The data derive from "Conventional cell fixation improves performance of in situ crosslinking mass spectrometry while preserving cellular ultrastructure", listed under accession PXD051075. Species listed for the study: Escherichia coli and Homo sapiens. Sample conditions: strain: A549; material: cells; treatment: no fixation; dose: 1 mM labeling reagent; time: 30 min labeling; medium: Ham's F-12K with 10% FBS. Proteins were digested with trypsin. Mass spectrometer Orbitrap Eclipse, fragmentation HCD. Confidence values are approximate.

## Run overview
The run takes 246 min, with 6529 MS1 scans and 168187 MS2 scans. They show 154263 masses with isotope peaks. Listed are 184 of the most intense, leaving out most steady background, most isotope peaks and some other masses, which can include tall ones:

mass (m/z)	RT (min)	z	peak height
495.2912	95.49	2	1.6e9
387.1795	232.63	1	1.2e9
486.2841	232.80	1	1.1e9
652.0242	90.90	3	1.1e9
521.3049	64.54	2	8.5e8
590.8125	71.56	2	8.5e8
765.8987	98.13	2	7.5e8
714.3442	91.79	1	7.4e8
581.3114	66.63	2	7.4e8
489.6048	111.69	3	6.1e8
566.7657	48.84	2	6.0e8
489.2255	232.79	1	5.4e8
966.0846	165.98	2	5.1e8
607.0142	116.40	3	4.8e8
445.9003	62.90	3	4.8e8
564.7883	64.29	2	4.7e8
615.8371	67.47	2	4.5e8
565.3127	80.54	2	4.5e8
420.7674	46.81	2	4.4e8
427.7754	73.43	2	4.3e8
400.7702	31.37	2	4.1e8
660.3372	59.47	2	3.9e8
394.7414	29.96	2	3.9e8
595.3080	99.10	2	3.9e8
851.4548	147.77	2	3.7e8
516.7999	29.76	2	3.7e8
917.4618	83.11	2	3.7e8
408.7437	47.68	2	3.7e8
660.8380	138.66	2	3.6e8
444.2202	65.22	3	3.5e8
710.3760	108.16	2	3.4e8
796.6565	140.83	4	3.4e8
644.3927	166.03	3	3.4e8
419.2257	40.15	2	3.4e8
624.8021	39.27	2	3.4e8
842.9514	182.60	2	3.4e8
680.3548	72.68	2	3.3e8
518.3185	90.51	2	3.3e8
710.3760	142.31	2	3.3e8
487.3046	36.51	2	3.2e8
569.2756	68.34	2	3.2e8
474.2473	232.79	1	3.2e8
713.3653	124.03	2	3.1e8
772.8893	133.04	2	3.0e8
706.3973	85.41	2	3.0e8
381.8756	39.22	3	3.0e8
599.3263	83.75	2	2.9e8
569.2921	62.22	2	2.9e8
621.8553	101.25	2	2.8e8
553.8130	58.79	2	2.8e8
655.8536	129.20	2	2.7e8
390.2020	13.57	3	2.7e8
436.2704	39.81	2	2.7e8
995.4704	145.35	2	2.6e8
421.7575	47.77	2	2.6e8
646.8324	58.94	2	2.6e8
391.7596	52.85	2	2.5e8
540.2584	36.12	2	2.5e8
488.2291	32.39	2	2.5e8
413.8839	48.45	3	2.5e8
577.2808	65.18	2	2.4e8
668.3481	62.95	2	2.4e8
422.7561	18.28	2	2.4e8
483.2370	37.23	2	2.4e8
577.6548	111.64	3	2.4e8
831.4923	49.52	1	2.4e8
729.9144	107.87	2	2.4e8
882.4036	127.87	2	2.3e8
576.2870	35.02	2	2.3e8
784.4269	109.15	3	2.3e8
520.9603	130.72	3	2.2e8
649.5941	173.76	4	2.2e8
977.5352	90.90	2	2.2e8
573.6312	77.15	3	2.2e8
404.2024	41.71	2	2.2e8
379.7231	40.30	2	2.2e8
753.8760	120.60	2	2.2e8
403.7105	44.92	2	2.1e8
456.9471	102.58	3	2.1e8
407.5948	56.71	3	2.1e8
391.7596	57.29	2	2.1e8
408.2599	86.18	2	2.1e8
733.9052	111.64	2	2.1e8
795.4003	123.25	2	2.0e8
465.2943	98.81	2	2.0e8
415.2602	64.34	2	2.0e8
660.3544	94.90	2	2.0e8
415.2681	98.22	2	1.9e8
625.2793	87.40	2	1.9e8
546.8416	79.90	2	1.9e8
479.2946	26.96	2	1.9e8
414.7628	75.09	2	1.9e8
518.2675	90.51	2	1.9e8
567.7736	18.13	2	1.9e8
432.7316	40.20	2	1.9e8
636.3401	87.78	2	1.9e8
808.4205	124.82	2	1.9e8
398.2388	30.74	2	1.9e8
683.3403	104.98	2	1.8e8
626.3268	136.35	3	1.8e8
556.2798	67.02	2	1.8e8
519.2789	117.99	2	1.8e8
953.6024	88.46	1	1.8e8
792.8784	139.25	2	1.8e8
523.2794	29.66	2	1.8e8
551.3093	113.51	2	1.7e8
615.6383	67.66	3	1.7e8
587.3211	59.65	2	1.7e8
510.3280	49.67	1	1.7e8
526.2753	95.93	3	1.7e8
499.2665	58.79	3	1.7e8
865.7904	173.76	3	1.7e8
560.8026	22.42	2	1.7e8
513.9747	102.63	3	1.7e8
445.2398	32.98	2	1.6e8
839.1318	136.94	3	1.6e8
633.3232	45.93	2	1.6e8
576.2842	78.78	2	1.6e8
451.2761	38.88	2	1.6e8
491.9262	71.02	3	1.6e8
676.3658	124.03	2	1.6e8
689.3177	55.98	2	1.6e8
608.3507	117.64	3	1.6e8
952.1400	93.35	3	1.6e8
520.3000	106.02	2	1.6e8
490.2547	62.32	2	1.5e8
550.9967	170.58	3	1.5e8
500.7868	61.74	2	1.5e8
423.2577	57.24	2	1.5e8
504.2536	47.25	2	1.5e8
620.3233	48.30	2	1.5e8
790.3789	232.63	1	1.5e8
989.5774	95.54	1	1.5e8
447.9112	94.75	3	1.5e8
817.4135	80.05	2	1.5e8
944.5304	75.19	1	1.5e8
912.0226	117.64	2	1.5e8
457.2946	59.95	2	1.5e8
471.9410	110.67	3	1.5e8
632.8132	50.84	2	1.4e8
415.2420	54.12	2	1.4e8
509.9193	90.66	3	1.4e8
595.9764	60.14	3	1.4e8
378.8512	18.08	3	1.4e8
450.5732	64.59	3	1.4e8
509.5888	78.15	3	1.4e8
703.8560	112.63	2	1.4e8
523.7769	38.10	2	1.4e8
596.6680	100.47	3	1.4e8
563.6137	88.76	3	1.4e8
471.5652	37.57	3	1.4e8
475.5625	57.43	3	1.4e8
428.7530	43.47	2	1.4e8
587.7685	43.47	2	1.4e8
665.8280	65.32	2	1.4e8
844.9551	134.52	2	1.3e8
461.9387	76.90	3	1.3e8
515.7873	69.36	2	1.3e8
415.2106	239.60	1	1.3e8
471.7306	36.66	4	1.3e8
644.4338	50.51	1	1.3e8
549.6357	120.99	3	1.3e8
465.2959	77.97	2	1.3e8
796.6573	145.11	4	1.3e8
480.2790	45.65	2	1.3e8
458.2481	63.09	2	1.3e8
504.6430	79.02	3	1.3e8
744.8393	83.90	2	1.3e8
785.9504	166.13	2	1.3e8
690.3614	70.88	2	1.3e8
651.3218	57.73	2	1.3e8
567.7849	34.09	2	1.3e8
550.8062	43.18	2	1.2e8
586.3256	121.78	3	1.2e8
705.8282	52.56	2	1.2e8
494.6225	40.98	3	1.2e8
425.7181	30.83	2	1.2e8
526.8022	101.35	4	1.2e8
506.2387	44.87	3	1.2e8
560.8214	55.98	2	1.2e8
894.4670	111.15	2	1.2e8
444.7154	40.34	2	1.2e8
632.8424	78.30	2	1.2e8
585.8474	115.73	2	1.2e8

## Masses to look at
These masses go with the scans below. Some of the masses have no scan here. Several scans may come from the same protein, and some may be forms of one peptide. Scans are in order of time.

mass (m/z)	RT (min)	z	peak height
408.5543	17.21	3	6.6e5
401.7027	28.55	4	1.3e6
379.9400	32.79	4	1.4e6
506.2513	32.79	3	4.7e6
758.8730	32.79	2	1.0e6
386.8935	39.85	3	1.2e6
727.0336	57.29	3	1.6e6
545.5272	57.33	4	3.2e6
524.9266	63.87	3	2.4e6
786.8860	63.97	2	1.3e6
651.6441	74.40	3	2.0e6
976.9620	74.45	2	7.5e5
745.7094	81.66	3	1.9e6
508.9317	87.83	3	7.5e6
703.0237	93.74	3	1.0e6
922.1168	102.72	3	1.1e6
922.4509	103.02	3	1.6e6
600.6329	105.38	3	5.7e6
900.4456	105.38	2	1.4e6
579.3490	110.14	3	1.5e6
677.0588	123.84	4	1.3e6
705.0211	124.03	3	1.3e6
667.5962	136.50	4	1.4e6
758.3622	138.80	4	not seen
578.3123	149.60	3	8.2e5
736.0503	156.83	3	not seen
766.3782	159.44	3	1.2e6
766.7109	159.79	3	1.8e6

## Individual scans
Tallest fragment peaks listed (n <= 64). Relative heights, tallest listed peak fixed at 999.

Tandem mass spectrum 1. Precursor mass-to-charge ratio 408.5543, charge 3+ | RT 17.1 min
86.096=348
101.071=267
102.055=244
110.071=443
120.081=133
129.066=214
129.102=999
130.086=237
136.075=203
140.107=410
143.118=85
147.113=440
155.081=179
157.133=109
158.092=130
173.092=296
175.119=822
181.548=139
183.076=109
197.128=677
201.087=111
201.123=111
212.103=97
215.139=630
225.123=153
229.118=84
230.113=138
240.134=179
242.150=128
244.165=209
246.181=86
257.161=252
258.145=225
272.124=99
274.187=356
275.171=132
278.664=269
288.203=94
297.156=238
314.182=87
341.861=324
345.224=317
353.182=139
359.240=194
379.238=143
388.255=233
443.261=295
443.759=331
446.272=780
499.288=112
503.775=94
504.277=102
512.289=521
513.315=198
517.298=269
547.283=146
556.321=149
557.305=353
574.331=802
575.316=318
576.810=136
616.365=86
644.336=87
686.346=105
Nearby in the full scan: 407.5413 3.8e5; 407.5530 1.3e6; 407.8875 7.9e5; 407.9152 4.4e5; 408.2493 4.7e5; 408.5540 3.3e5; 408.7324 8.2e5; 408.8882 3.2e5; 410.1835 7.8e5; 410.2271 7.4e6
Annotated peaks:
* 175.119 = y1
* 288.203 = y2
* 359.240 = y3
* 379.238 = y6++
* 443.759 = y7++
* 512.289 = y8++
* 341.861 = y8+++
* 576.810 = y9++
* 201.087 = b2
* 158.092 = y1-NH3
* 503.775 = y8-NH3++
* 183.076 = b2-H2O
* 173.092 = a2
* 86.096 = Imm-L/I
* 102.055 = Imm-E
* 110.071 = Imm-H
* 504.277 = y8-NH3++ 13C
Rank 1: AEHERELALR
Confidence in the match: confident, 99%

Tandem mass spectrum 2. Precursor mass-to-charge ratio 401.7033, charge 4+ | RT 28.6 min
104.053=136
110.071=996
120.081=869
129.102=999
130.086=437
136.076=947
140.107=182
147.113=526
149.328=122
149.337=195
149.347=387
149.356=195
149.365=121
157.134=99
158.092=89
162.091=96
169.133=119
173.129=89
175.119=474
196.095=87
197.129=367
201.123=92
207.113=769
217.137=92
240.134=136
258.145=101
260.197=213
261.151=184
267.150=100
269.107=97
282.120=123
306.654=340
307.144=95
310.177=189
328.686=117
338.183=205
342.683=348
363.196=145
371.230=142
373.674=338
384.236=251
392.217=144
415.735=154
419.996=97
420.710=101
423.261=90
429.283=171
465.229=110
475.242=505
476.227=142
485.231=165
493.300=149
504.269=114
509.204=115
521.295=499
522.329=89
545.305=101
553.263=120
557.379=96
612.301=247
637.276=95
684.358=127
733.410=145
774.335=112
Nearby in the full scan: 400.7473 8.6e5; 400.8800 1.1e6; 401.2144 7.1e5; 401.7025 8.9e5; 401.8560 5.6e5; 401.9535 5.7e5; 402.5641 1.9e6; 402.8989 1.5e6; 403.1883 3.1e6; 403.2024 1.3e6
Annotated peaks:
* 147.113 = y1
* 260.197 = y2
* 733.410 = y6
* 415.735 = y7++
* 637.276 = b6
* 774.335 = b7
* 129.102 = y1-H2O
* 130.086 = y1-NH3
* 371.230 = y3-H2O
* 207.113 = b2-H2O
* 282.120 = b5-NH3++
* 197.129 = a2
* 104.053 = Imm-M
* 110.071 = Imm-H
Rank 1: (pyro)-QLMHSGHPSEKEIK
Confidence in the match: fairly confident, 90%
Another precursor seems to contribute: RLNHYVLYK/3 at m/z 402.56, with y2 310.177, b3 384.236, y3 423.261, b4 521.295, y4 522.329, b5 684.358

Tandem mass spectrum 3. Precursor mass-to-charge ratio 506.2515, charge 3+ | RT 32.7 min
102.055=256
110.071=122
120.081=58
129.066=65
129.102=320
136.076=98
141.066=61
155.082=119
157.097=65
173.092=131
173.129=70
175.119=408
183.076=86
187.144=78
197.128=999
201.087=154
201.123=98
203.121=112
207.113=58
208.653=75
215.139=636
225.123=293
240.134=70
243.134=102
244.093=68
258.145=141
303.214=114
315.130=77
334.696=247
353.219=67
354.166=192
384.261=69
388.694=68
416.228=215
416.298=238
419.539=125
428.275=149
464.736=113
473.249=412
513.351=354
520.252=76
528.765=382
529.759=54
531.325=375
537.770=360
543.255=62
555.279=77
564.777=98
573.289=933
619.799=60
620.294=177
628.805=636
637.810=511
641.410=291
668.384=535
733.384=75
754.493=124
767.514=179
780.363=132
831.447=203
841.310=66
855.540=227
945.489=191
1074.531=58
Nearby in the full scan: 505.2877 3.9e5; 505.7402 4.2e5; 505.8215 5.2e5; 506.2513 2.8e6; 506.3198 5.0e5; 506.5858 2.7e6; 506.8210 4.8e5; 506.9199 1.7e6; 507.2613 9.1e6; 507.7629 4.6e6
Annotated peaks:
* 175.119 = y1
* 303.214 = y2
* 416.298 = y3
* 208.653 = y3++
* 531.325 = y4
* 668.384 = y5
* 334.696 = y5++
* 831.447 = y6
* 416.228 = y6++
* 945.489 = y7
* 473.249 = y7++
* 1074.531 = y8
* 537.770 = y8++
* 573.289 = y9++
* 637.810 = y10++
* 243.134 = b2
* 464.736 = y7-NH3++
* 528.765 = y8-H2O++
* 564.777 = y9-NH3++
* 628.805 = y10-H2O++
* 225.123 = b2-H2O
* 354.166 = b3-H2O
* 102.055 = a1
* 215.139 = a2
* 173.092 = EA-CO internal
* 183.076 = EA-H2O internal
* 201.087 = EA internal
* 244.093 = EN internal
* 315.130 = AEN internal
* 110.071 = Imm-H
* 136.076 = Imm-Y
Rank 1: ELEAENYHDIKR
Confidence in the match: confident, 99%
Another precursor seems to contribute: GVTIQPLKR/2 at m/z 506.32, with b2 157.097, b3 258.145, y4 513.351, y5 641.410, y6 754.493, y7 855.540

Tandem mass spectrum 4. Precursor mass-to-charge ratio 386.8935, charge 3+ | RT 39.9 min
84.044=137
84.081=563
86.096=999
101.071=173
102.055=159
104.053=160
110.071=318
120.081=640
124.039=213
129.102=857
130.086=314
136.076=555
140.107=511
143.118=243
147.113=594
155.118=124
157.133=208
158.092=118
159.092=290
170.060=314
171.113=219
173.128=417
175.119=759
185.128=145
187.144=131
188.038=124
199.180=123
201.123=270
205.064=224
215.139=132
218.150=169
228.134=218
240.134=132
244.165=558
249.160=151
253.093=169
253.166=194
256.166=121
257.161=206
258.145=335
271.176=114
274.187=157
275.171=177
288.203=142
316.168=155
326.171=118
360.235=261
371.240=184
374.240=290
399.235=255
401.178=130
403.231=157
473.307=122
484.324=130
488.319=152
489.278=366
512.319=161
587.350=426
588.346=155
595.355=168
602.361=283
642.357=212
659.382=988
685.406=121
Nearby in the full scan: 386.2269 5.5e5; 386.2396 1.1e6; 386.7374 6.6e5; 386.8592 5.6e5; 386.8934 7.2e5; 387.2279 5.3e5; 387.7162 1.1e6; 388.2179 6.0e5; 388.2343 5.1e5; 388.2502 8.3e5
Annotated peaks:
* 175.119 = y1
* 360.235 = y3
* 489.278 = y4
* 588.346 = y5
* 659.382 = y6
* 316.168 = b2
* 158.092 = y1-NH3
* 642.357 = y6-NH3
* 256.166 = ALA internal
* 84.044 = Imm-E-H2O
* 84.081 = Imm-K-NH3
* 86.096 = Imm-L/I
* 102.055 = Imm-E
* 104.053 = Imm-M
Rank 1: MK(prop)ALAVEGKR
Confidence in the match: fairly confident, 90%

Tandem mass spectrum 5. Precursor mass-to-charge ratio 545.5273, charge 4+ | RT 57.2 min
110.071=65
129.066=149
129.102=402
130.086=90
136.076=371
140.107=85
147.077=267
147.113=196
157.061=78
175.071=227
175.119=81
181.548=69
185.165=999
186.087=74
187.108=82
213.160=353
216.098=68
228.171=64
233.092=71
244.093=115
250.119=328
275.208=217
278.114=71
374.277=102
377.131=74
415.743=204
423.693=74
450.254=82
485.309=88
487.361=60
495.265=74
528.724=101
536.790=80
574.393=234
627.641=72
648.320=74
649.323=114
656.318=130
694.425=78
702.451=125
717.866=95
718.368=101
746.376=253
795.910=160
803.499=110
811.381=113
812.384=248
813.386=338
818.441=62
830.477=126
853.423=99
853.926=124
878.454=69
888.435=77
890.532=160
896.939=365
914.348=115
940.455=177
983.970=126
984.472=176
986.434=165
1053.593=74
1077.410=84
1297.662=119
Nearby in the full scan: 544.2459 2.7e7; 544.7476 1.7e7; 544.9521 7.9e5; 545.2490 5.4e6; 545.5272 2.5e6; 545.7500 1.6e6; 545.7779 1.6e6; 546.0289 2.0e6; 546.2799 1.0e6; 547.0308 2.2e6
Annotated peaks:
* 147.113 = y1
* 275.208 = y2
* 374.277 = y3
* 487.361 = y4
* 574.393 = y5
* 702.451 = y6
* 803.499 = y7
* 890.532 = y8
* 1053.593 = y9
* 1297.662 = y11
* 717.866 = y12++
* 746.376 = y13++
* 795.910 = y14++
* 853.423 = y15++
* 896.939 = y16++
* 940.455 = y17++
* 983.970 = y18++
* 656.318 = y18+++
* 213.160 = b2
* 129.102 = y1-H2O
* 130.086 = y1-NH3
* 888.435 = y16-NH3++
* 185.165 = a2
* 147.077 = SS-CO internal
* 157.061 = SS-H2O internal
* 175.071 = SS internal
* 187.108 = VS internal
* 216.098 = QS internal
* 228.171 = VK internal
* 377.131 = SSSD internal
* 110.071 = Imm-H
* 136.076 = Imm-Y
* 718.368 = y12++ 13C
* 853.926 = y15++ 13C
* 984.472 = y18++ 13C
Rank 1: IVSSSDVGHDEYSTQSLVKK
Confidence in the match: confident, 99%

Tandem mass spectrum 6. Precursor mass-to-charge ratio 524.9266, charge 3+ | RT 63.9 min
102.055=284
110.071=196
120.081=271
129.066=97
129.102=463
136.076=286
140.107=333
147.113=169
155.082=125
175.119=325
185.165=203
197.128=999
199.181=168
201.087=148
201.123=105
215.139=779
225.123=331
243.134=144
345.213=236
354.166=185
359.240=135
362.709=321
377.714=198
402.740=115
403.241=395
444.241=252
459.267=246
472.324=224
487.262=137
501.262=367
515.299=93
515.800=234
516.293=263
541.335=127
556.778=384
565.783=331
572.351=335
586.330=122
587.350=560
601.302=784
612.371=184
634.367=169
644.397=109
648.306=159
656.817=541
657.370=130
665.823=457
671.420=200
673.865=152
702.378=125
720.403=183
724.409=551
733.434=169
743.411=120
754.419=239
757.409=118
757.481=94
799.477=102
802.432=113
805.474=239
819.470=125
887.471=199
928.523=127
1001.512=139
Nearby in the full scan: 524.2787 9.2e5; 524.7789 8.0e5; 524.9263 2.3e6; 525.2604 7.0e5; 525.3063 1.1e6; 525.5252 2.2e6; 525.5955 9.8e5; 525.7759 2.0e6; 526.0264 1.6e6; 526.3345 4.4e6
Against scan 3, this peptide measures about 56.03 Da heavier. The peaks in common include scan 3's b2 and y1. Shifted by that mass, divided by the ion's charge: scan 3's y2 to 359.240, y3 to 472.324, y4 to 587.350, y5 to 724.409, y5++ to 362.709.
Annotated peaks:
* 175.119 = y1
* 359.240 = y2
* 472.324 = y3
* 587.350 = y4
* 724.409 = y5
* 362.709 = y5++
* 887.471 = y6
* 444.241 = y6++
* 1001.512 = y7
* 501.262 = y7++
* 565.783 = y8++
* 601.302 = y9++
* 665.823 = y10++
* 243.134 = b2
* 556.778 = y8-H2O++
* 656.817 = y10-H2O++
* 225.123 = b2-H2O
* 354.166 = b3-H2O
* 102.055 = a1
* 215.139 = a2
* 201.087 = EA internal
* 110.071 = Imm-H
* 136.076 = Imm-Y
Rank 1: ELEAENYHDIK(prop)R
Confidence in the match: fairly confident, 90%

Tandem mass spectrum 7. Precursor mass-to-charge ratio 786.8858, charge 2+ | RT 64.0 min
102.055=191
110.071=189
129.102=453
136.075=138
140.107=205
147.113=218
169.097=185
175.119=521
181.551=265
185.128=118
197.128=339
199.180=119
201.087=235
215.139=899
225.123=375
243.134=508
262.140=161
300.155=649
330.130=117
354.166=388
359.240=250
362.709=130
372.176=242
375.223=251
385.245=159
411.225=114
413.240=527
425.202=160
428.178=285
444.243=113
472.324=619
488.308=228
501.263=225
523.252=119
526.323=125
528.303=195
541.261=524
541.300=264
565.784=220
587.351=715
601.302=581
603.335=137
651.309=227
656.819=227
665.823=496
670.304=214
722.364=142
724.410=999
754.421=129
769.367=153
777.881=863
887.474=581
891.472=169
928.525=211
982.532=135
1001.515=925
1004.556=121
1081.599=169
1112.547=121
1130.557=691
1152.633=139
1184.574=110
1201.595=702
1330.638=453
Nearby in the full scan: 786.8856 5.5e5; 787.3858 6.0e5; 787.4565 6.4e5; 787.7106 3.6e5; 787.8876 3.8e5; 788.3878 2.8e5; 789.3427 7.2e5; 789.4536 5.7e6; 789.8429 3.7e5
Same neutral mass as scan 6, at another charge and at about the same time. The peaks in common include that scan's y5, y6, y6++, y7, y7++, y8++, y9++ and y10++.
Annotated peaks:
* 175.119 = y1
* 359.240 = y2
* 472.324 = y3
* 587.351 = y4
* 724.410 = y5
* 887.474 = y6
* 444.243 = y6++
* 1001.515 = y7
* 501.263 = y7++
* 1130.557 = y8
* 565.784 = y8++
* 1201.595 = y9
* 601.302 = y9++
* 1330.638 = y10
* 665.823 = y10++
* 722.364 = y11++
* 243.134 = b2
* 372.176 = b3
* 1112.547 = y8-H2O
* 1184.574 = y9-NH3
* 656.819 = y10-H2O++
* 225.123 = b2-H2O
* 354.166 = b3-H2O
* 425.202 = b4-H2O
* 102.055 = a1
* 215.139 = a2
* 777.881 = precursor-H2O++
* 201.087 = EA internal
* 330.130 = EAE internal
* 413.240 = DIK(prop) internal
* 110.071 = Imm-H
* 136.075 = Imm-Y
Rank 1: ELEAENYHDIK(prop)R
Confidence in the match: fairly confident, 90%

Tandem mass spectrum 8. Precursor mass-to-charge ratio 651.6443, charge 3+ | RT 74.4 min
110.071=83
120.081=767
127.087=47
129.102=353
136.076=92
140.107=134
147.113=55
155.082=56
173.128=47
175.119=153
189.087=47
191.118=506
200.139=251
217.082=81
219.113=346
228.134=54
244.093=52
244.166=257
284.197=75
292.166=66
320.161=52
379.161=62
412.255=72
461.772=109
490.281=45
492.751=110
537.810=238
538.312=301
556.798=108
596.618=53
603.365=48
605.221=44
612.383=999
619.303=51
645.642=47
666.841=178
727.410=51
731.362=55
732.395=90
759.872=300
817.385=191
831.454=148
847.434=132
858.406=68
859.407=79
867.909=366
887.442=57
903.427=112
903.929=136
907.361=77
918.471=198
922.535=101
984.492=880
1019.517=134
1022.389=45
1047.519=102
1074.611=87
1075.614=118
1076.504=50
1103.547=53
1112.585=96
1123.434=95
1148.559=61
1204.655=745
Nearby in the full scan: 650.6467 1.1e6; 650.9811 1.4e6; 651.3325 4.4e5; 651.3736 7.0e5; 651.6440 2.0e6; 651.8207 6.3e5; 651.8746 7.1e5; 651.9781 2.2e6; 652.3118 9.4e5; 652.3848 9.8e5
Annotated peaks:
* 175.119 = y1
* 612.383 = y5
* 727.410 = y6
* 887.442 = y7
* 984.492 = y8
* 492.751 = y8++
* 1112.585 = y9
* 556.798 = y9++
* 666.841 = y11++
* 731.362 = y12++
* 759.872 = y13++
* 817.385 = y14++
* 867.909 = y15++
* 903.427 = y16++
* 219.113 = b2
* 320.161 = b3
* 191.118 = a2
* 292.166 = a3
* 645.642 = precursor-H2O+++
* 189.087 = TD-CO internal
* 200.139 = QV-CO internal
* 217.082 = TD internal
* 228.134 = QV internal
* 244.093 = GEG internal
* 120.081 = Imm-F
* 136.076 = Imm-Y
* 903.929 = y16++ 13C
Rank 1: FATDGEGYKPC(cam)DPQVIR
Confidence in the match: confident, 99%

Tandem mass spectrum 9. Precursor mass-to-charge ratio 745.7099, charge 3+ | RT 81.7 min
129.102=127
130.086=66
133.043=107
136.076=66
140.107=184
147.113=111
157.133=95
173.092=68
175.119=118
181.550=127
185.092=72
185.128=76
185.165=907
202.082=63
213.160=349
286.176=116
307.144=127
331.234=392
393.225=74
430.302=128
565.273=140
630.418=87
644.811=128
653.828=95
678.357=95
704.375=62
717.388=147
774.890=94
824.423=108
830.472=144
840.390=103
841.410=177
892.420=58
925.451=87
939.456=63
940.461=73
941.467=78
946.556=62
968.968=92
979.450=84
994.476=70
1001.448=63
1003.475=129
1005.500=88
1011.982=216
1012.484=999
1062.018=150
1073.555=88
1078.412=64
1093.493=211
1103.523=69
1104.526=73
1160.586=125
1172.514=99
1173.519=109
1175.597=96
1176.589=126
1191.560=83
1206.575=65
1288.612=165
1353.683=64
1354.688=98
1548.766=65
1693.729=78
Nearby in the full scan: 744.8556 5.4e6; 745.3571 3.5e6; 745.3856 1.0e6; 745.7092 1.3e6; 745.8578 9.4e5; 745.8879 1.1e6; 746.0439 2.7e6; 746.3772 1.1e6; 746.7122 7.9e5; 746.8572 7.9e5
Annotated peaks:
* 147.113 = y1
* 331.234 = y2
* 430.302 = y3
* 630.418 = y5
* 946.556 = y8
* 1353.683 = y11
* 1011.982 = y18++
* 213.160 = b2
* 129.102 = y1-H2O
* 130.086 = y1-NH3
* 1003.475 = y18-NH3++
* 979.450 = b10-H2O
* 185.165 = a2
* 136.076 = Imm-Y
* 1354.688 = y11 13C
Rank 1: IVSSSDVGHDEYSTQSLVK(prop)K
Confidence in the match: tentative, 40%

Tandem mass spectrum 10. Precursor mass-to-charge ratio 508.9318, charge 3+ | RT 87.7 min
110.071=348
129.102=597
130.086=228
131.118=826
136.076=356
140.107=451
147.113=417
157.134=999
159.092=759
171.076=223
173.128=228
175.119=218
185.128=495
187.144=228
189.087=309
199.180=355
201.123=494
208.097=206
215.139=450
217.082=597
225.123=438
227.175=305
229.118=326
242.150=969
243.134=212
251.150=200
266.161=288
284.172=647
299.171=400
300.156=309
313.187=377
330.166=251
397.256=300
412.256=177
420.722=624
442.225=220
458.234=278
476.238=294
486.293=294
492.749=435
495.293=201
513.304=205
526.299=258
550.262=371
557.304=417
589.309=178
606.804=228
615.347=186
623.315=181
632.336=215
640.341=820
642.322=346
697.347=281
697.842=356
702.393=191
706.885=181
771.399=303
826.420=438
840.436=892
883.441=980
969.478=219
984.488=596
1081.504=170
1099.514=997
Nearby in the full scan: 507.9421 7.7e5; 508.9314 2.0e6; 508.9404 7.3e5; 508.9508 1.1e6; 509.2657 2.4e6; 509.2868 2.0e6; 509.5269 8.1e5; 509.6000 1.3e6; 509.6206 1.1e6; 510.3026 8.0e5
Annotated peaks:
* 147.113 = y1
* 284.172 = y2
* 397.256 = y3
* 526.299 = y4
* 640.341 = y5
* 826.420 = y6
* 883.441 = y7
* 442.225 = y7++
* 984.488 = y8
* 492.749 = y8++
* 1099.514 = y9
* 550.262 = y9++
* 606.804 = y10++
* 642.322 = y11++
* 242.150 = b2
* 313.187 = b3
* 129.102 = y1-H2O
* 130.086 = y1-NH3
* 266.161 = y2-H2O
* 623.315 = y5-NH3
* 1081.504 = y9-H2O
* 697.347 = y12-H2O++
* 697.842 = y12-NH3++
* 225.123 = b2-NH3
* 157.134 = AL-CO internal
* 185.128 = AL internal
* 189.087 = DT-CO internal
* 201.123 = LD-CO internal
* 215.139 = EL-CO internal
* 217.082 = DT internal
* 229.118 = LD internal
* 243.134 = EL internal
* 251.150 = LH internal
* 300.156 = ALD internal
* 330.166 = LDT internal
* 110.071 = Imm-H
* 159.092 = Imm-W
Rank 1: LQALDTGWNELHK
Confidence in the match: confident, 99%

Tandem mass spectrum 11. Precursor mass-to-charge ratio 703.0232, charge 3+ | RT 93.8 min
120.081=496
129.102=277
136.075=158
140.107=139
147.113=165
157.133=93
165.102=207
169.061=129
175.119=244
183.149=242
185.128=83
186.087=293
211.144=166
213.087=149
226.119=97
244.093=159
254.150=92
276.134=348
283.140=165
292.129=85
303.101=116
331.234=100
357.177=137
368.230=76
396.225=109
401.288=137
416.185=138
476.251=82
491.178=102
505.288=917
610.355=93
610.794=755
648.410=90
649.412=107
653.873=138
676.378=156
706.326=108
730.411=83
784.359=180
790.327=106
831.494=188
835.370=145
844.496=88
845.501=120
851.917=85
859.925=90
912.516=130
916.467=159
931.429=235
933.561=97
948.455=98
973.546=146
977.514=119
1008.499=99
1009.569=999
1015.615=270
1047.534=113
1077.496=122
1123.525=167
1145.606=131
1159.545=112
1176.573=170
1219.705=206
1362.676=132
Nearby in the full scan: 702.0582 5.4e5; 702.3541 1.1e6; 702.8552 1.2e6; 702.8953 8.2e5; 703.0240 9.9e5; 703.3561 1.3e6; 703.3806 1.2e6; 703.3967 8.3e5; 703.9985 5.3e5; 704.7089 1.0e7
Annotated peaks:
* 147.113 = y1
* 331.234 = y2
* 1047.534 = y8
* 1176.573 = y9
* 1362.676 = y11
* 859.925 = y14++
* 916.467 = y15++
* 276.134 = b2
* 129.102 = y1-H2O
* 1159.545 = y9-NH3
* 120.081 = Imm-F
Rank 1: FQIQDISVETEDNKEK(prop)K
Confidence in the match: doubtful, 35%

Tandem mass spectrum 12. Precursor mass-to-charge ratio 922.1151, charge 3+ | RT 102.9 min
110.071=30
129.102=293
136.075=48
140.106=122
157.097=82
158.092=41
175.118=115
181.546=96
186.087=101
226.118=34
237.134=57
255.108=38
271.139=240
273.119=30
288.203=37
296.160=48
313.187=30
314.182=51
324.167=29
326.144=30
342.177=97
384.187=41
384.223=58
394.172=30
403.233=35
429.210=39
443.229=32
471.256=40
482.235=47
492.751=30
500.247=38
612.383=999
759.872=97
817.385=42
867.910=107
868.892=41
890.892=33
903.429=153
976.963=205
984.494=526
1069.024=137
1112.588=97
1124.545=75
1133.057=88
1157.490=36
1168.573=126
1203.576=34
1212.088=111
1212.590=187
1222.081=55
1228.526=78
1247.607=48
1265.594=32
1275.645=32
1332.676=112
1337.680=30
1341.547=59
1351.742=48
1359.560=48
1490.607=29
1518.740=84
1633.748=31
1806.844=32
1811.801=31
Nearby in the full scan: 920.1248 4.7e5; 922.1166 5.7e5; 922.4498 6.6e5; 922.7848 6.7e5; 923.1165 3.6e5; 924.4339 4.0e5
Against scan 8, this peptide measures about 811.41 Da heavier. The peaks in common include scan 8's y5, y8, y8++, y9, y13++, y14++, y15++ and y16++.
Annotated peaks:
* 175.118 = y1
* 288.203 = y2
* 612.383 = y5
* 984.494 = y8
* 492.751 = y8++
* 1112.588 = y9
* 1275.645 = y10
* 1332.676 = y11
* 1518.740 = y13
* 759.872 = y13++
* 817.385 = y14++
* 867.910 = y15++
* 903.429 = y16++
* 976.963 = y17++
* 1069.024 = y18++
* 1133.057 = y19++
* 1168.573 = y20++
* 1212.088 = y21++
* 1247.607 = y22++
* 157.097 = b2
* 271.139 = b3
* 342.177 = b4
* 429.210 = b5
* 500.247 = b6
* 158.092 = y1-NH3
* 1124.545 = y19-NH3++
* 1203.576 = y21-NH3++
* 324.167 = b4-H2O
* 482.235 = b6-H2O
* 129.102 = a2
* 314.182 = a4
* 186.087 = NA internal
* 226.118 = PQ internal
* 255.108 = NAS-H2O internal
* 273.119 = NAS internal
* 313.187 = QK(prop) internal
* 384.223 = AQK(prop) internal
* 403.233 = K(prop)FA internal
* 471.256 = SAQK(prop) internal
* 136.075 = Imm-Y
* 1212.590 = y21++ 13C
Rank 1: GVNASAQK(prop)FATDGEGYKPC(cam)DPQVIR
Confidence in the match: fairly confident, 90%

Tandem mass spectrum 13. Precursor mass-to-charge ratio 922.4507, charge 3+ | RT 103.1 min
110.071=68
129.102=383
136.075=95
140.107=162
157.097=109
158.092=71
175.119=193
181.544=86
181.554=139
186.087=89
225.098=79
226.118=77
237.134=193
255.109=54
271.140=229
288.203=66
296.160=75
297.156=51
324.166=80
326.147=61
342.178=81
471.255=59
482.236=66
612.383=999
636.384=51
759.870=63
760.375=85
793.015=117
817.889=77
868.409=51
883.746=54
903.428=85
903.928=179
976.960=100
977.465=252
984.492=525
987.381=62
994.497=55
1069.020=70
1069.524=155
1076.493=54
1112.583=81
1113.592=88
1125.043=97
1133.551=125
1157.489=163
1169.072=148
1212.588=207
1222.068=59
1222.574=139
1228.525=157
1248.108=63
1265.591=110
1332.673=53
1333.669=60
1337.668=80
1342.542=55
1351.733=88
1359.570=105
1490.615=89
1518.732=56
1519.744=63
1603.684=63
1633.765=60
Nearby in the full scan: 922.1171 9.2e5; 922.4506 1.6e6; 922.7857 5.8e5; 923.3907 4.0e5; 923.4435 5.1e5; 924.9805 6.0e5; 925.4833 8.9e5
Relative to scan 12, this peptide measures about 1.01 Da heavier. Shared peaks include that scan's y5, y8, y9, y11, y13, y13++, y16++ and y17++. Moved by the same mass, divided by the ion's charge: scan 12's y18++ to 1069.524, y19++ to 1133.551, y20++ to 1169.072, y21++ to 1212.588, y22++ to 1248.108.
Annotated peaks:
* 175.119 = y1
* 288.203 = y2
* 612.383 = y5
* 984.492 = y8
* 1112.583 = y9
* 1332.673 = y11
* 1518.732 = y13
* 759.870 = y13++
* 1633.765 = y14
* 903.428 = y16++
* 976.960 = y17++
* 1069.524 = y18++
* 1133.551 = y19++
* 1169.072 = y20++
* 1212.588 = y21++
* 1248.108 = y22++
* 157.097 = b2
* 271.140 = b3
* 342.178 = b4
* 158.092 = y1-NH3
* 1125.043 = y19-NH3++
* 324.166 = b4-H2O
* 482.236 = b6-H2O
* 129.102 = a2
* 186.087 = NA internal
* 226.118 = PQ internal
* 136.075 = Imm-Y
* 760.375 = y13++ 13C
* 903.928 = y16++ 13C
* 1113.592 = y9 13C
* 1333.669 = y11 13C
* 1519.744 = y13 13C
Rank 1: GVNASAQK(cam)FATDGEGYKPC(cam)DPQVIR
Confidence in the match: fairly confident, 90%

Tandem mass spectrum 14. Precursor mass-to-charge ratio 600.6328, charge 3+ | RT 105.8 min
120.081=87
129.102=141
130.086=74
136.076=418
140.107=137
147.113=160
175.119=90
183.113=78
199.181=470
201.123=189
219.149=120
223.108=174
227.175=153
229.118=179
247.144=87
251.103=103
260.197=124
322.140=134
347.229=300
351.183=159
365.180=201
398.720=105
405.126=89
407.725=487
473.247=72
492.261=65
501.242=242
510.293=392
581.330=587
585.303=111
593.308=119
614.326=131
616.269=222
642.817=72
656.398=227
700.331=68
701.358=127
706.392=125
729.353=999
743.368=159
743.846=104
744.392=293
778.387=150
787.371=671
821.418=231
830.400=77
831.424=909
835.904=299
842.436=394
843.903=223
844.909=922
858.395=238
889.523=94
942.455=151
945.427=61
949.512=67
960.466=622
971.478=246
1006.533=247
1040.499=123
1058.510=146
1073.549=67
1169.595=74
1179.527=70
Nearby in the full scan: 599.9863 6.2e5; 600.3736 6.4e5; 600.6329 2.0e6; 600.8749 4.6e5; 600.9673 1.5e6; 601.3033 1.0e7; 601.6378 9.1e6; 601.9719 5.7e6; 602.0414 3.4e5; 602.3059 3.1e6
Annotated peaks:
* 175.119 = y1
* 492.261 = y4
* 593.308 = y5
* 706.392 = y6
* 821.418 = y7
* 949.512 = y8
* 1006.533 = y9
* 1169.595 = y10
* 585.303 = y10++
* 642.817 = y11++
* 700.331 = y12++
* 743.846 = y13++
* 843.903 = y15++
* 227.175 = b2
* 199.181 = a2
* 405.126 = SSDD internal
* 136.076 = Imm-Y
Rank 1: ILSSDDYGKDLTSVMR
Confidence in the match: confident, 99%
Another precursor seems to contribute: IDTRNELESYAYSLK/3 at m/z 601.30, with y1 147.113, b2 229.118, y2 260.197, y3 347.229, y4 510.293, y5 581.330, b6 729.353, y6 744.392, y7 831.424, b7 842.436, y8 960.466, b8 971.478, b9 1058.510, y9 1073.549

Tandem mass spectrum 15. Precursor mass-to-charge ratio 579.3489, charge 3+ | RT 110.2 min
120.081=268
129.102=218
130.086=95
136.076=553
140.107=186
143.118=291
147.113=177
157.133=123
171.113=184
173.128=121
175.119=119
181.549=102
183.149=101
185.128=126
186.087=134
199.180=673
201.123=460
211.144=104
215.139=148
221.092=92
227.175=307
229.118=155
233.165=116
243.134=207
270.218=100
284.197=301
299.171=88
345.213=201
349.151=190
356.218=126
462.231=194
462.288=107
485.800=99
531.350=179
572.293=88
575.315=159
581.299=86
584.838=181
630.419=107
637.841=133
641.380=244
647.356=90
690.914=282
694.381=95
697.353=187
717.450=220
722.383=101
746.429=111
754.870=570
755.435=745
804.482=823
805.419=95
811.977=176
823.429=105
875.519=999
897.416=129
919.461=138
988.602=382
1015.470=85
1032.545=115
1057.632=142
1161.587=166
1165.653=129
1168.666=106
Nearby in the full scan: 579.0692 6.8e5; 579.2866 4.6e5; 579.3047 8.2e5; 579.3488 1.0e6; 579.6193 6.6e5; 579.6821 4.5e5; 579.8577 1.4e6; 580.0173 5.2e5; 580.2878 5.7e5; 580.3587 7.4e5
Annotated peaks:
* 147.113 = y1
* 345.213 = y3
* 1168.666 = y10
* 584.838 = y10++
* 641.380 = y11++
* 690.914 = y12++
* 755.435 = y13++
* 811.977 = y14++
* 227.175 = b2
* 356.218 = b3
* 129.102 = y1-H2O
* 130.086 = y1-NH3
* 746.429 = y13-H2O++
* 199.180 = a2
Rank 1: LLEVLSGERLPK(prop)PTK
Confidence in the match: leaning, 70%

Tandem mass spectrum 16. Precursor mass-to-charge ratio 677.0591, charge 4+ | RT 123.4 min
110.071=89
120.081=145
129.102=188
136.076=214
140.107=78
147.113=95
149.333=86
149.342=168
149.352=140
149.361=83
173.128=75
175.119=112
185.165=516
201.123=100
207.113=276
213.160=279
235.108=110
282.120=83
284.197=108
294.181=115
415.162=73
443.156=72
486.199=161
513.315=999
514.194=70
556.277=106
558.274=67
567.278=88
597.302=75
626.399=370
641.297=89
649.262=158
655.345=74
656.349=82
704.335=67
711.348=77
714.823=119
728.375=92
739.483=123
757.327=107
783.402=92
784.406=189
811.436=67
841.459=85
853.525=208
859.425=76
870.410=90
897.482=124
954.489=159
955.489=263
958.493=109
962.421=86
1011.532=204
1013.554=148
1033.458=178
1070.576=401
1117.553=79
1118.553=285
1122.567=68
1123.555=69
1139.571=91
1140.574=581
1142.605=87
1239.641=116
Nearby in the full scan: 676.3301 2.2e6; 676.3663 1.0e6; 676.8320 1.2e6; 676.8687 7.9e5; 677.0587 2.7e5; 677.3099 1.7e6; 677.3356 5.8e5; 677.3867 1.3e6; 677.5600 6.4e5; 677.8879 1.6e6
Annotated peaks:
* 147.113 = y1
* 567.278 = y5
* 704.335 = y6
* 962.421 = y8
* 1033.458 = y9
* 282.120 = b3
* 757.327 = b7
* 870.410 = b8
* 714.823 = b13++
* 129.102 = y1-H2O
* 110.071 = Imm-H
* 120.081 = Imm-F
Rank 1: SGHFEQAIKEGEDMIAEEHFGSEK
Confidence in the match: fairly confident, 90%
Another precursor seems to contribute: GLLGC(cam)NIIPLQR/2 at m/z 677.39, with y1 175.119, b3 284.197, y4 513.315, y5 626.399, b7 728.375, y6 739.483, b8 841.459, y7 853.525, y8 1013.554, y9 1070.576

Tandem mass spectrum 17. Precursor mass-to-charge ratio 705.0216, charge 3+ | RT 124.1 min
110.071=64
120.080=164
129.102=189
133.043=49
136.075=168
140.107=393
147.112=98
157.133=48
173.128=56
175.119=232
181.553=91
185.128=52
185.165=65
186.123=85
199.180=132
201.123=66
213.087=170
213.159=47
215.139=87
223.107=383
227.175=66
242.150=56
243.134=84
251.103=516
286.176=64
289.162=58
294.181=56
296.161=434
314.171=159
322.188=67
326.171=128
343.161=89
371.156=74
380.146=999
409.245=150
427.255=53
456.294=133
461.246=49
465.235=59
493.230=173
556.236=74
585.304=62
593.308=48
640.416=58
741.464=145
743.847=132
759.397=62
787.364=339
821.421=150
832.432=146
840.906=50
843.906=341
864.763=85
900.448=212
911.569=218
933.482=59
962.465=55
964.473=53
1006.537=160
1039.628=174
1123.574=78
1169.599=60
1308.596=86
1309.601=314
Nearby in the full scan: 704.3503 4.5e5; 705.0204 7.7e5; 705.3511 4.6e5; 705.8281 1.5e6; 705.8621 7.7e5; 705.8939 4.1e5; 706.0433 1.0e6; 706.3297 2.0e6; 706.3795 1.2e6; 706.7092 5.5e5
Relative to scan 14, this peptide measures about 313.17 Da heavier. Shared peaks include scan 14's y1, y5, y7, y9, y10, y10++, y13++ and y15++.
Annotated peaks:
* 175.119 = y1
* 593.308 = y5
* 821.421 = y7
* 1006.537 = y9
* 1169.599 = y10
* 585.304 = y10++
* 743.847 = y13++
* 787.364 = y14++
* 843.906 = y15++
* 900.448 = y16++
* 314.171 = b2
* 427.255 = b3
* 296.161 = b2-H2O
* 409.245 = b3-H2O
* 286.176 = a2
* 136.075 = Imm-Y
Rank 1: EK(prop)ILSSDDYGKDLTSVMR
Confidence in the match: fairly confident, 90%

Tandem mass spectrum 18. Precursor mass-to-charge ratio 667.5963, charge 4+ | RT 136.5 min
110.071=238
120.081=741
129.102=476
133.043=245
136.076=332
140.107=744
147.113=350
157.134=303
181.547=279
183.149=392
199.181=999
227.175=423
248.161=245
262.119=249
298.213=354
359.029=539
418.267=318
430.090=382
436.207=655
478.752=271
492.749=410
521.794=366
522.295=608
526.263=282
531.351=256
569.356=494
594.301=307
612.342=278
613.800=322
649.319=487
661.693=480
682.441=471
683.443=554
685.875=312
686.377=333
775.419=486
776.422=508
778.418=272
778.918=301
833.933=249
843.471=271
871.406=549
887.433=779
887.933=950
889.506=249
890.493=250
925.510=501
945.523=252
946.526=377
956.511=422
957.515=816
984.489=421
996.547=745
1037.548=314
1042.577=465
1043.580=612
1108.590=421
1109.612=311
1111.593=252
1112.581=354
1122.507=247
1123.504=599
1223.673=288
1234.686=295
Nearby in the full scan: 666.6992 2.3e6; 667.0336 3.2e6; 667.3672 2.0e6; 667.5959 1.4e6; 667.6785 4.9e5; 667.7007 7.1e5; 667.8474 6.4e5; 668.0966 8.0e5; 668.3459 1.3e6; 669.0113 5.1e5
Annotated peaks:
* 147.113 = y1
* 248.161 = y2
* 418.267 = y4
* 531.351 = y5
* 925.510 = y8
* 996.547 = y9
* 1223.673 = y11
* 612.342 = y11++
* 685.875 = y12++
* 778.418 = y14++
* 1037.548 = y18++
* 594.301 = b5
* 871.406 = b7
* 436.207 = b7++
* 984.489 = b8
* 492.749 = b8++
* 613.800 = b10++
* 649.319 = b11++
* 129.102 = y1-H2O
* 833.933 = y15-NH3++
* 157.134 = a1
* 110.071 = Imm-H
* 120.081 = Imm-F
* 136.076 = Imm-Y
* 686.377 = y12++ 13C
* 778.918 = y14++ 13C
Rank 1: K(prop)SNAHYNLQNAFNLAEQHLGLTK
Confidence in the match: tentative, 60%
Next best: (prop)-KSNAHYNLQNAFNLAEQHLGLTK [doubtful, 15%]
The fragments leave the site open.

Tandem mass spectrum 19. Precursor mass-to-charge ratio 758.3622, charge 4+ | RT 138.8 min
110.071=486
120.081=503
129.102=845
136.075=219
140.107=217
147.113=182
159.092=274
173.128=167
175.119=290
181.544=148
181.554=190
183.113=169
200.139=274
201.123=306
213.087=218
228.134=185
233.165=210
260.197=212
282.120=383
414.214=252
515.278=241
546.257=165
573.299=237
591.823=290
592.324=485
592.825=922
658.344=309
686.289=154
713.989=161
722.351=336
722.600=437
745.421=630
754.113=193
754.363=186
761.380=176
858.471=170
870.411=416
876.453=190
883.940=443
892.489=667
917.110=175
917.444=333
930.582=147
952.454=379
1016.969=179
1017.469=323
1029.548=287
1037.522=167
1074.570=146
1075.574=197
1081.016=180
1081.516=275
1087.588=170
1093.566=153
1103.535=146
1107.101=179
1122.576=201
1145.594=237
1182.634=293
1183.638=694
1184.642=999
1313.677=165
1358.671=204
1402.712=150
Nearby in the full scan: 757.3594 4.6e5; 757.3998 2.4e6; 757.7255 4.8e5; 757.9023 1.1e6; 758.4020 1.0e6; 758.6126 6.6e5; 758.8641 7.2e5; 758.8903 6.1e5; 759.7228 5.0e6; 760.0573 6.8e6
Annotated peaks:
* 175.119 = y1
* 745.421 = y6
* 892.489 = y7
* 1029.548 = y8
* 515.278 = y8++
* 1358.671 = y11
* 952.454 = y16++
* 1016.969 = y17++
* 1081.016 = y18++
* 917.110 = y23+++
* 722.351 = y24++++
* 282.120 = b3
* 686.289 = b6
* 870.411 = b8
* 754.113 = precursor-NH3++++
* 110.071 = Imm-H
* 120.081 = Imm-F
* 722.600 = y24++++ 13C
* 754.363 = precursor-NH3++++ 13C
* 917.444 = y23+++ 13C
* 1017.469 = y17++ 13C
* 1081.516 = y18++ 13C
Rank 1: SGHFEQAIKEGEDMIAEEHFGSEK(prop)IR
Confidence in the match: tentative, 40%

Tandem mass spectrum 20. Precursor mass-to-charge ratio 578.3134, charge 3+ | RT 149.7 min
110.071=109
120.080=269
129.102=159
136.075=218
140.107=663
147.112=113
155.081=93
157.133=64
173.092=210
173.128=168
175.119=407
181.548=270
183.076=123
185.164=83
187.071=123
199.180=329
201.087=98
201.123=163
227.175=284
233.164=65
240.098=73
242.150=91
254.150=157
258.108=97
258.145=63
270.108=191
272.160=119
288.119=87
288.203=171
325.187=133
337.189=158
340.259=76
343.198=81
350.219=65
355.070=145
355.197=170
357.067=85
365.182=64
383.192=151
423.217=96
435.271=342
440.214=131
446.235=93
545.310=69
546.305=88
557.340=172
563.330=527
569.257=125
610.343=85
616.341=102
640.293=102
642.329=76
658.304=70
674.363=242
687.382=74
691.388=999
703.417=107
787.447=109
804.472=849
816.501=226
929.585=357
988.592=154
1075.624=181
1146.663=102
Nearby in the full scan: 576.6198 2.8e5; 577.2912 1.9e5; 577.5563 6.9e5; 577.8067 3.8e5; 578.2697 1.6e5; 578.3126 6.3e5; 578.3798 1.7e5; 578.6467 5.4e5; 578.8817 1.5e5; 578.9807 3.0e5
Annotated peaks:
* 175.119 = y1
* 288.203 = y2
* 435.271 = y3
* 563.330 = y4
* 691.388 = y5
* 804.472 = y6
* 988.592 = y7
* 1075.624 = y8
* 1146.663 = y9
* 201.087 = b2
* 288.119 = b3
* 658.304 = b7
* 546.305 = y4-NH3
* 674.363 = y5-NH3
* 787.447 = y6-NH3
* 183.076 = b2-H2O
* 270.108 = b3-H2O
* 383.192 = b4-H2O
* 440.214 = b5-H2O
* 569.257 = b6-H2O
* 640.293 = b7-H2O
* 173.092 = a2
* 173.128 = SL-CO internal
* 187.071 = GE internal
* 201.123 = SL internal
* 240.098 = GEA-H2O internal
* 242.150 = LQ internal
* 254.150 = SK(prop)-H2O internal
* 258.108 = GEA internal
* 258.145 = SLG internal
* 272.160 = SK(prop) internal
* 325.187 = ASK(prop)-H2O internal
* 343.198 = ASK(prop) internal
* 120.080 = Imm-F
Rank 1: EASLGEASK(prop)LQQFLR
Confidence in the match: fairly confident, 90%

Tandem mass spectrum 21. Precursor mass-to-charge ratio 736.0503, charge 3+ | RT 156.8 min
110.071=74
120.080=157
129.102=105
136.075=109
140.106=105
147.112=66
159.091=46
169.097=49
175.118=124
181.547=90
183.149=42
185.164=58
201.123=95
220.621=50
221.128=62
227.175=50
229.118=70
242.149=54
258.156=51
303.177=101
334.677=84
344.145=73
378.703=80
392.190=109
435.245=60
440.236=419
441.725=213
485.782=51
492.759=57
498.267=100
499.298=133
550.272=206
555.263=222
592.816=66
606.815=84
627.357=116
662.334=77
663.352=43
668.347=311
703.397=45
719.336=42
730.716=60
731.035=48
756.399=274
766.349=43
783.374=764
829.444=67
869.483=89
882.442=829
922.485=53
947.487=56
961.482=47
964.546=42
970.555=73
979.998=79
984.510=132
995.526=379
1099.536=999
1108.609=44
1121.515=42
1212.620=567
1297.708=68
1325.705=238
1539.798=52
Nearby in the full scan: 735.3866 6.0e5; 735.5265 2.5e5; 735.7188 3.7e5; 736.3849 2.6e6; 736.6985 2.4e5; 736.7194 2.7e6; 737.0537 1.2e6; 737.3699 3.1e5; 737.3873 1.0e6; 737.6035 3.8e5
Annotated peaks:
* 703.397 = y6
* 970.555 = y9
* 485.782 = y9++
* 185.164 = a2
* 120.080 = Imm-F
Rank 1: LVSQDNFGFDLPAVEAATKK(prop)
Confidence in the match: doubtful, 20%
Next best: LVSQDNFGFDLPAVEAATK(prop)K [doubtful, 10%]
The fragments leave the site open.

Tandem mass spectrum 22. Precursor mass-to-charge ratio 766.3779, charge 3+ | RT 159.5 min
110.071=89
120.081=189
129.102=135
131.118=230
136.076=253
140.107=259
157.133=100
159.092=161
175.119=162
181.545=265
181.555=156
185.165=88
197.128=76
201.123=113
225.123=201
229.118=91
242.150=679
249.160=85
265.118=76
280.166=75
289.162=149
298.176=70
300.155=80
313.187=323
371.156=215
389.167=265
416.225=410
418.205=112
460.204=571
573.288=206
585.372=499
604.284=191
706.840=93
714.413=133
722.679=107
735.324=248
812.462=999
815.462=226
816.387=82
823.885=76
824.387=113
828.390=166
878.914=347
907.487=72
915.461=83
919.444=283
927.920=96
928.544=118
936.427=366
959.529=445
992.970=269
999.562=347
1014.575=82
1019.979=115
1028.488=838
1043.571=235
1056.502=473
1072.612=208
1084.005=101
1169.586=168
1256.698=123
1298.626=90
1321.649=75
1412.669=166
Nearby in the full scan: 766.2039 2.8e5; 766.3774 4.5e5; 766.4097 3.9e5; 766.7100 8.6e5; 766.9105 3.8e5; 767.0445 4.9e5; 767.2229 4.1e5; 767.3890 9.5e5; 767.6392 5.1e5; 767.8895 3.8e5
Relative to scan 10, the neutral mass is about 772.34 Da heavier. The peaks in common include that scan's b2 and b3. Moved by the same mass: that scan's y1 to 919.444 (y6 here), y2 to 1056.502 (y7 here), y3 to 1169.586 (y8 here), y4 to 1298.626 (y9 here), y5 to 1412.669 (y10 here).
Annotated peaks:
* 175.119 = y1
* 289.162 = y2
* 418.205 = y3
* 604.284 = y4
* 735.324 = y5
* 919.444 = y6
* 1056.502 = y7
* 1169.586 = y8
* 1298.626 = y9
* 1412.669 = y10
* 706.840 = y10++
* 828.390 = y12++
* 878.914 = y13++
* 936.427 = y14++
* 992.970 = y15++
* 1028.488 = y16++
* 242.150 = b2
* 313.187 = b3
* 927.920 = y14-NH3++
* 1019.979 = y16-NH3++
* 1084.005 = y17-NH3++
* 225.123 = b2-NH3
* 201.123 = LD-CO internal
* 229.118 = LD internal
* 300.155 = ALD internal
* 110.071 = Imm-H
* 159.092 = Imm-W
Rank 1: LQALDTGWNELHK(prop)MWENR
Confidence in the match: fairly confident, 90%

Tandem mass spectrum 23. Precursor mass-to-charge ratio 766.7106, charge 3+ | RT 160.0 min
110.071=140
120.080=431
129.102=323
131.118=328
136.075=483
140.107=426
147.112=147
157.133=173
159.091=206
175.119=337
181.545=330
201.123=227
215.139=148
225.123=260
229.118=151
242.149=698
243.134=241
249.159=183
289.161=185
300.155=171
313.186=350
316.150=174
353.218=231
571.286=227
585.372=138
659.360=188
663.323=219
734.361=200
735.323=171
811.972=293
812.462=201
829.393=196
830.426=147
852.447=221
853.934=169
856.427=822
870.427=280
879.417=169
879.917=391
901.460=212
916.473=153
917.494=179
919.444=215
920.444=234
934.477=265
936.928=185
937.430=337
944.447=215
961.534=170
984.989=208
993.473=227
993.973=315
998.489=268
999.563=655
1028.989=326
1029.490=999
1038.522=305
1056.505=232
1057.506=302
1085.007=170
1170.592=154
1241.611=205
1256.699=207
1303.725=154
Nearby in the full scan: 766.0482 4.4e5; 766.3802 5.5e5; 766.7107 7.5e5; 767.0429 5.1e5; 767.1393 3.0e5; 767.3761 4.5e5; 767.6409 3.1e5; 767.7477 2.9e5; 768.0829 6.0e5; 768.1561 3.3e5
Relative to scan 22, the neutral mass is about 1.00 Da heavier. The peaks in common include that scan's b2, b3, y1, y2 and y5. Shifted by that mass, divided by the ion's charge: that scan's y6 to 920.444, y7 to 1057.506, y8 to 1170.592, y13++ to 879.417, y14++ to 936.928.
Annotated peaks:
* 175.119 = y1
* 289.161 = y2
* 735.323 = y5
* 920.444 = y6
* 1057.506 = y7
* 1170.592 = y8
* 879.417 = y13++
* 936.928 = y14++
* 993.473 = y15++
* 1028.989 = y16++
* 242.149 = b2
* 313.186 = b3
* 1241.611 = b11
* 225.123 = b2-NH3
* 300.155 = ALD internal
* 110.071 = Imm-H
* 159.091 = Imm-W
* 937.430 = y14++ 13C
* 993.973 = y15++ 13C
Rank 1: LQALDTGWNELHK(cam)MWENR
Confidence in the match: fairly confident, 85%

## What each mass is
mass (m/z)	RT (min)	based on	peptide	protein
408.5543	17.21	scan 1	AEHERELALR	SPTBN1 (or a close relative)
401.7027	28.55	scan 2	(pyro)-QLMHSGHPSEKEIK	SPTBN1
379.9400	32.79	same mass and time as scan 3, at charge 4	ELEAENYHDIKR	SPTBN1
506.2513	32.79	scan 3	ELEAENYHDIKR	SPTBN1
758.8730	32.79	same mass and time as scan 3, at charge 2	ELEAENYHDIKR	SPTBN1
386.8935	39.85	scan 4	MK(prop)ALAVEGKR	SPTBN1 (or a close relative)
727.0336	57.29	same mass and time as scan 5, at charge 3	IVSSSDVGHDEYSTQSLVKK	SPTBN1
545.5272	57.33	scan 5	IVSSSDVGHDEYSTQSLVKK	SPTBN1
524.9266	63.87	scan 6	ELEAENYHDIK(prop)R	SPTBN1
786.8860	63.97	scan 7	ELEAENYHDIK(prop)R	SPTBN1
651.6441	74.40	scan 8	FATDGEGYKPC(cam)DPQVIR	SPTBN1
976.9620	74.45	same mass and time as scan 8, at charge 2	FATDGEGYKPC(cam)DPQVIR	SPTBN1
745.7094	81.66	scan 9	IVSSSDVGHDEYSTQSLVK(prop)K (only a guess)	SPTBN1, if the peptide is right
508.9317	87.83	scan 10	LQALDTGWNELHK	SPTBN1
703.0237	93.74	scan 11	FQIQDISVETEDNKEK(prop)K (only a guess)	SPTBN1 (or a close relative), if the peptide is right
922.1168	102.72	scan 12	GVNASAQK(prop)FATDGEGYKPC(cam)DPQVIR	SPTBN1
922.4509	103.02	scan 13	GVNASAQK(cam)FATDGEGYKPC(cam)DPQVIR	SPTBN1
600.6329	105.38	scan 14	ILSSDDYGKDLTSVMR	SPTBN1
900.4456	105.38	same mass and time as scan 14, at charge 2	ILSSDDYGKDLTSVMR	SPTBN1
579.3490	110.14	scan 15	LLEVLSGERLPK(prop)PTK (uncertain)	SPTBN1, if the peptide is right
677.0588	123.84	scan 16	SGHFEQAIKEGEDMIAEEHFGSEK	SPTBN1
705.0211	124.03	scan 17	EK(prop)ILSSDDYGKDLTSVMR	SPTBN1
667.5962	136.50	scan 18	K(prop)SNAHYNLQNAFNLAEQHLGLTK (uncertain)	SPTBN1, if the peptide is right
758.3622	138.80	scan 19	SGHFEQAIKEGEDMIAEEHFGSEK(prop)IR (only a guess)	SPTBN1, if the peptide is right
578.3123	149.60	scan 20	EASLGEASK(prop)LQQFLR	SPTBN1
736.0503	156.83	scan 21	LVSQDNFGFDLPAVEAATKK(prop) (only a guess)	SPTBN1, if the peptide is right
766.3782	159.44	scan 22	LQALDTGWNELHK(prop)MWENR	SPTBN1
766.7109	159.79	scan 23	LQALDTGWNELHK(cam)MWENR	SPTBN1

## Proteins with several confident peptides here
- Scans 1, 2, 3, 4, 5, 6, 7, 8, 10, 12, 13, 14, 16, 17, 20, 22 and 23: 13 peptides of Spectrin beta chain, non-erythrocytic 1 (SPTBN1, Q01082). These scans cover residues 280-289, 402-411, 487-498, 586-610, 658-675, 691-714, 766-785, 914-927, 1055-1069 and 1144-1161 of its 2364 residues. 2 of the peptides could also come from a close relative. Scans 9, 11, 15, 18, 19 and 21 may belong here too.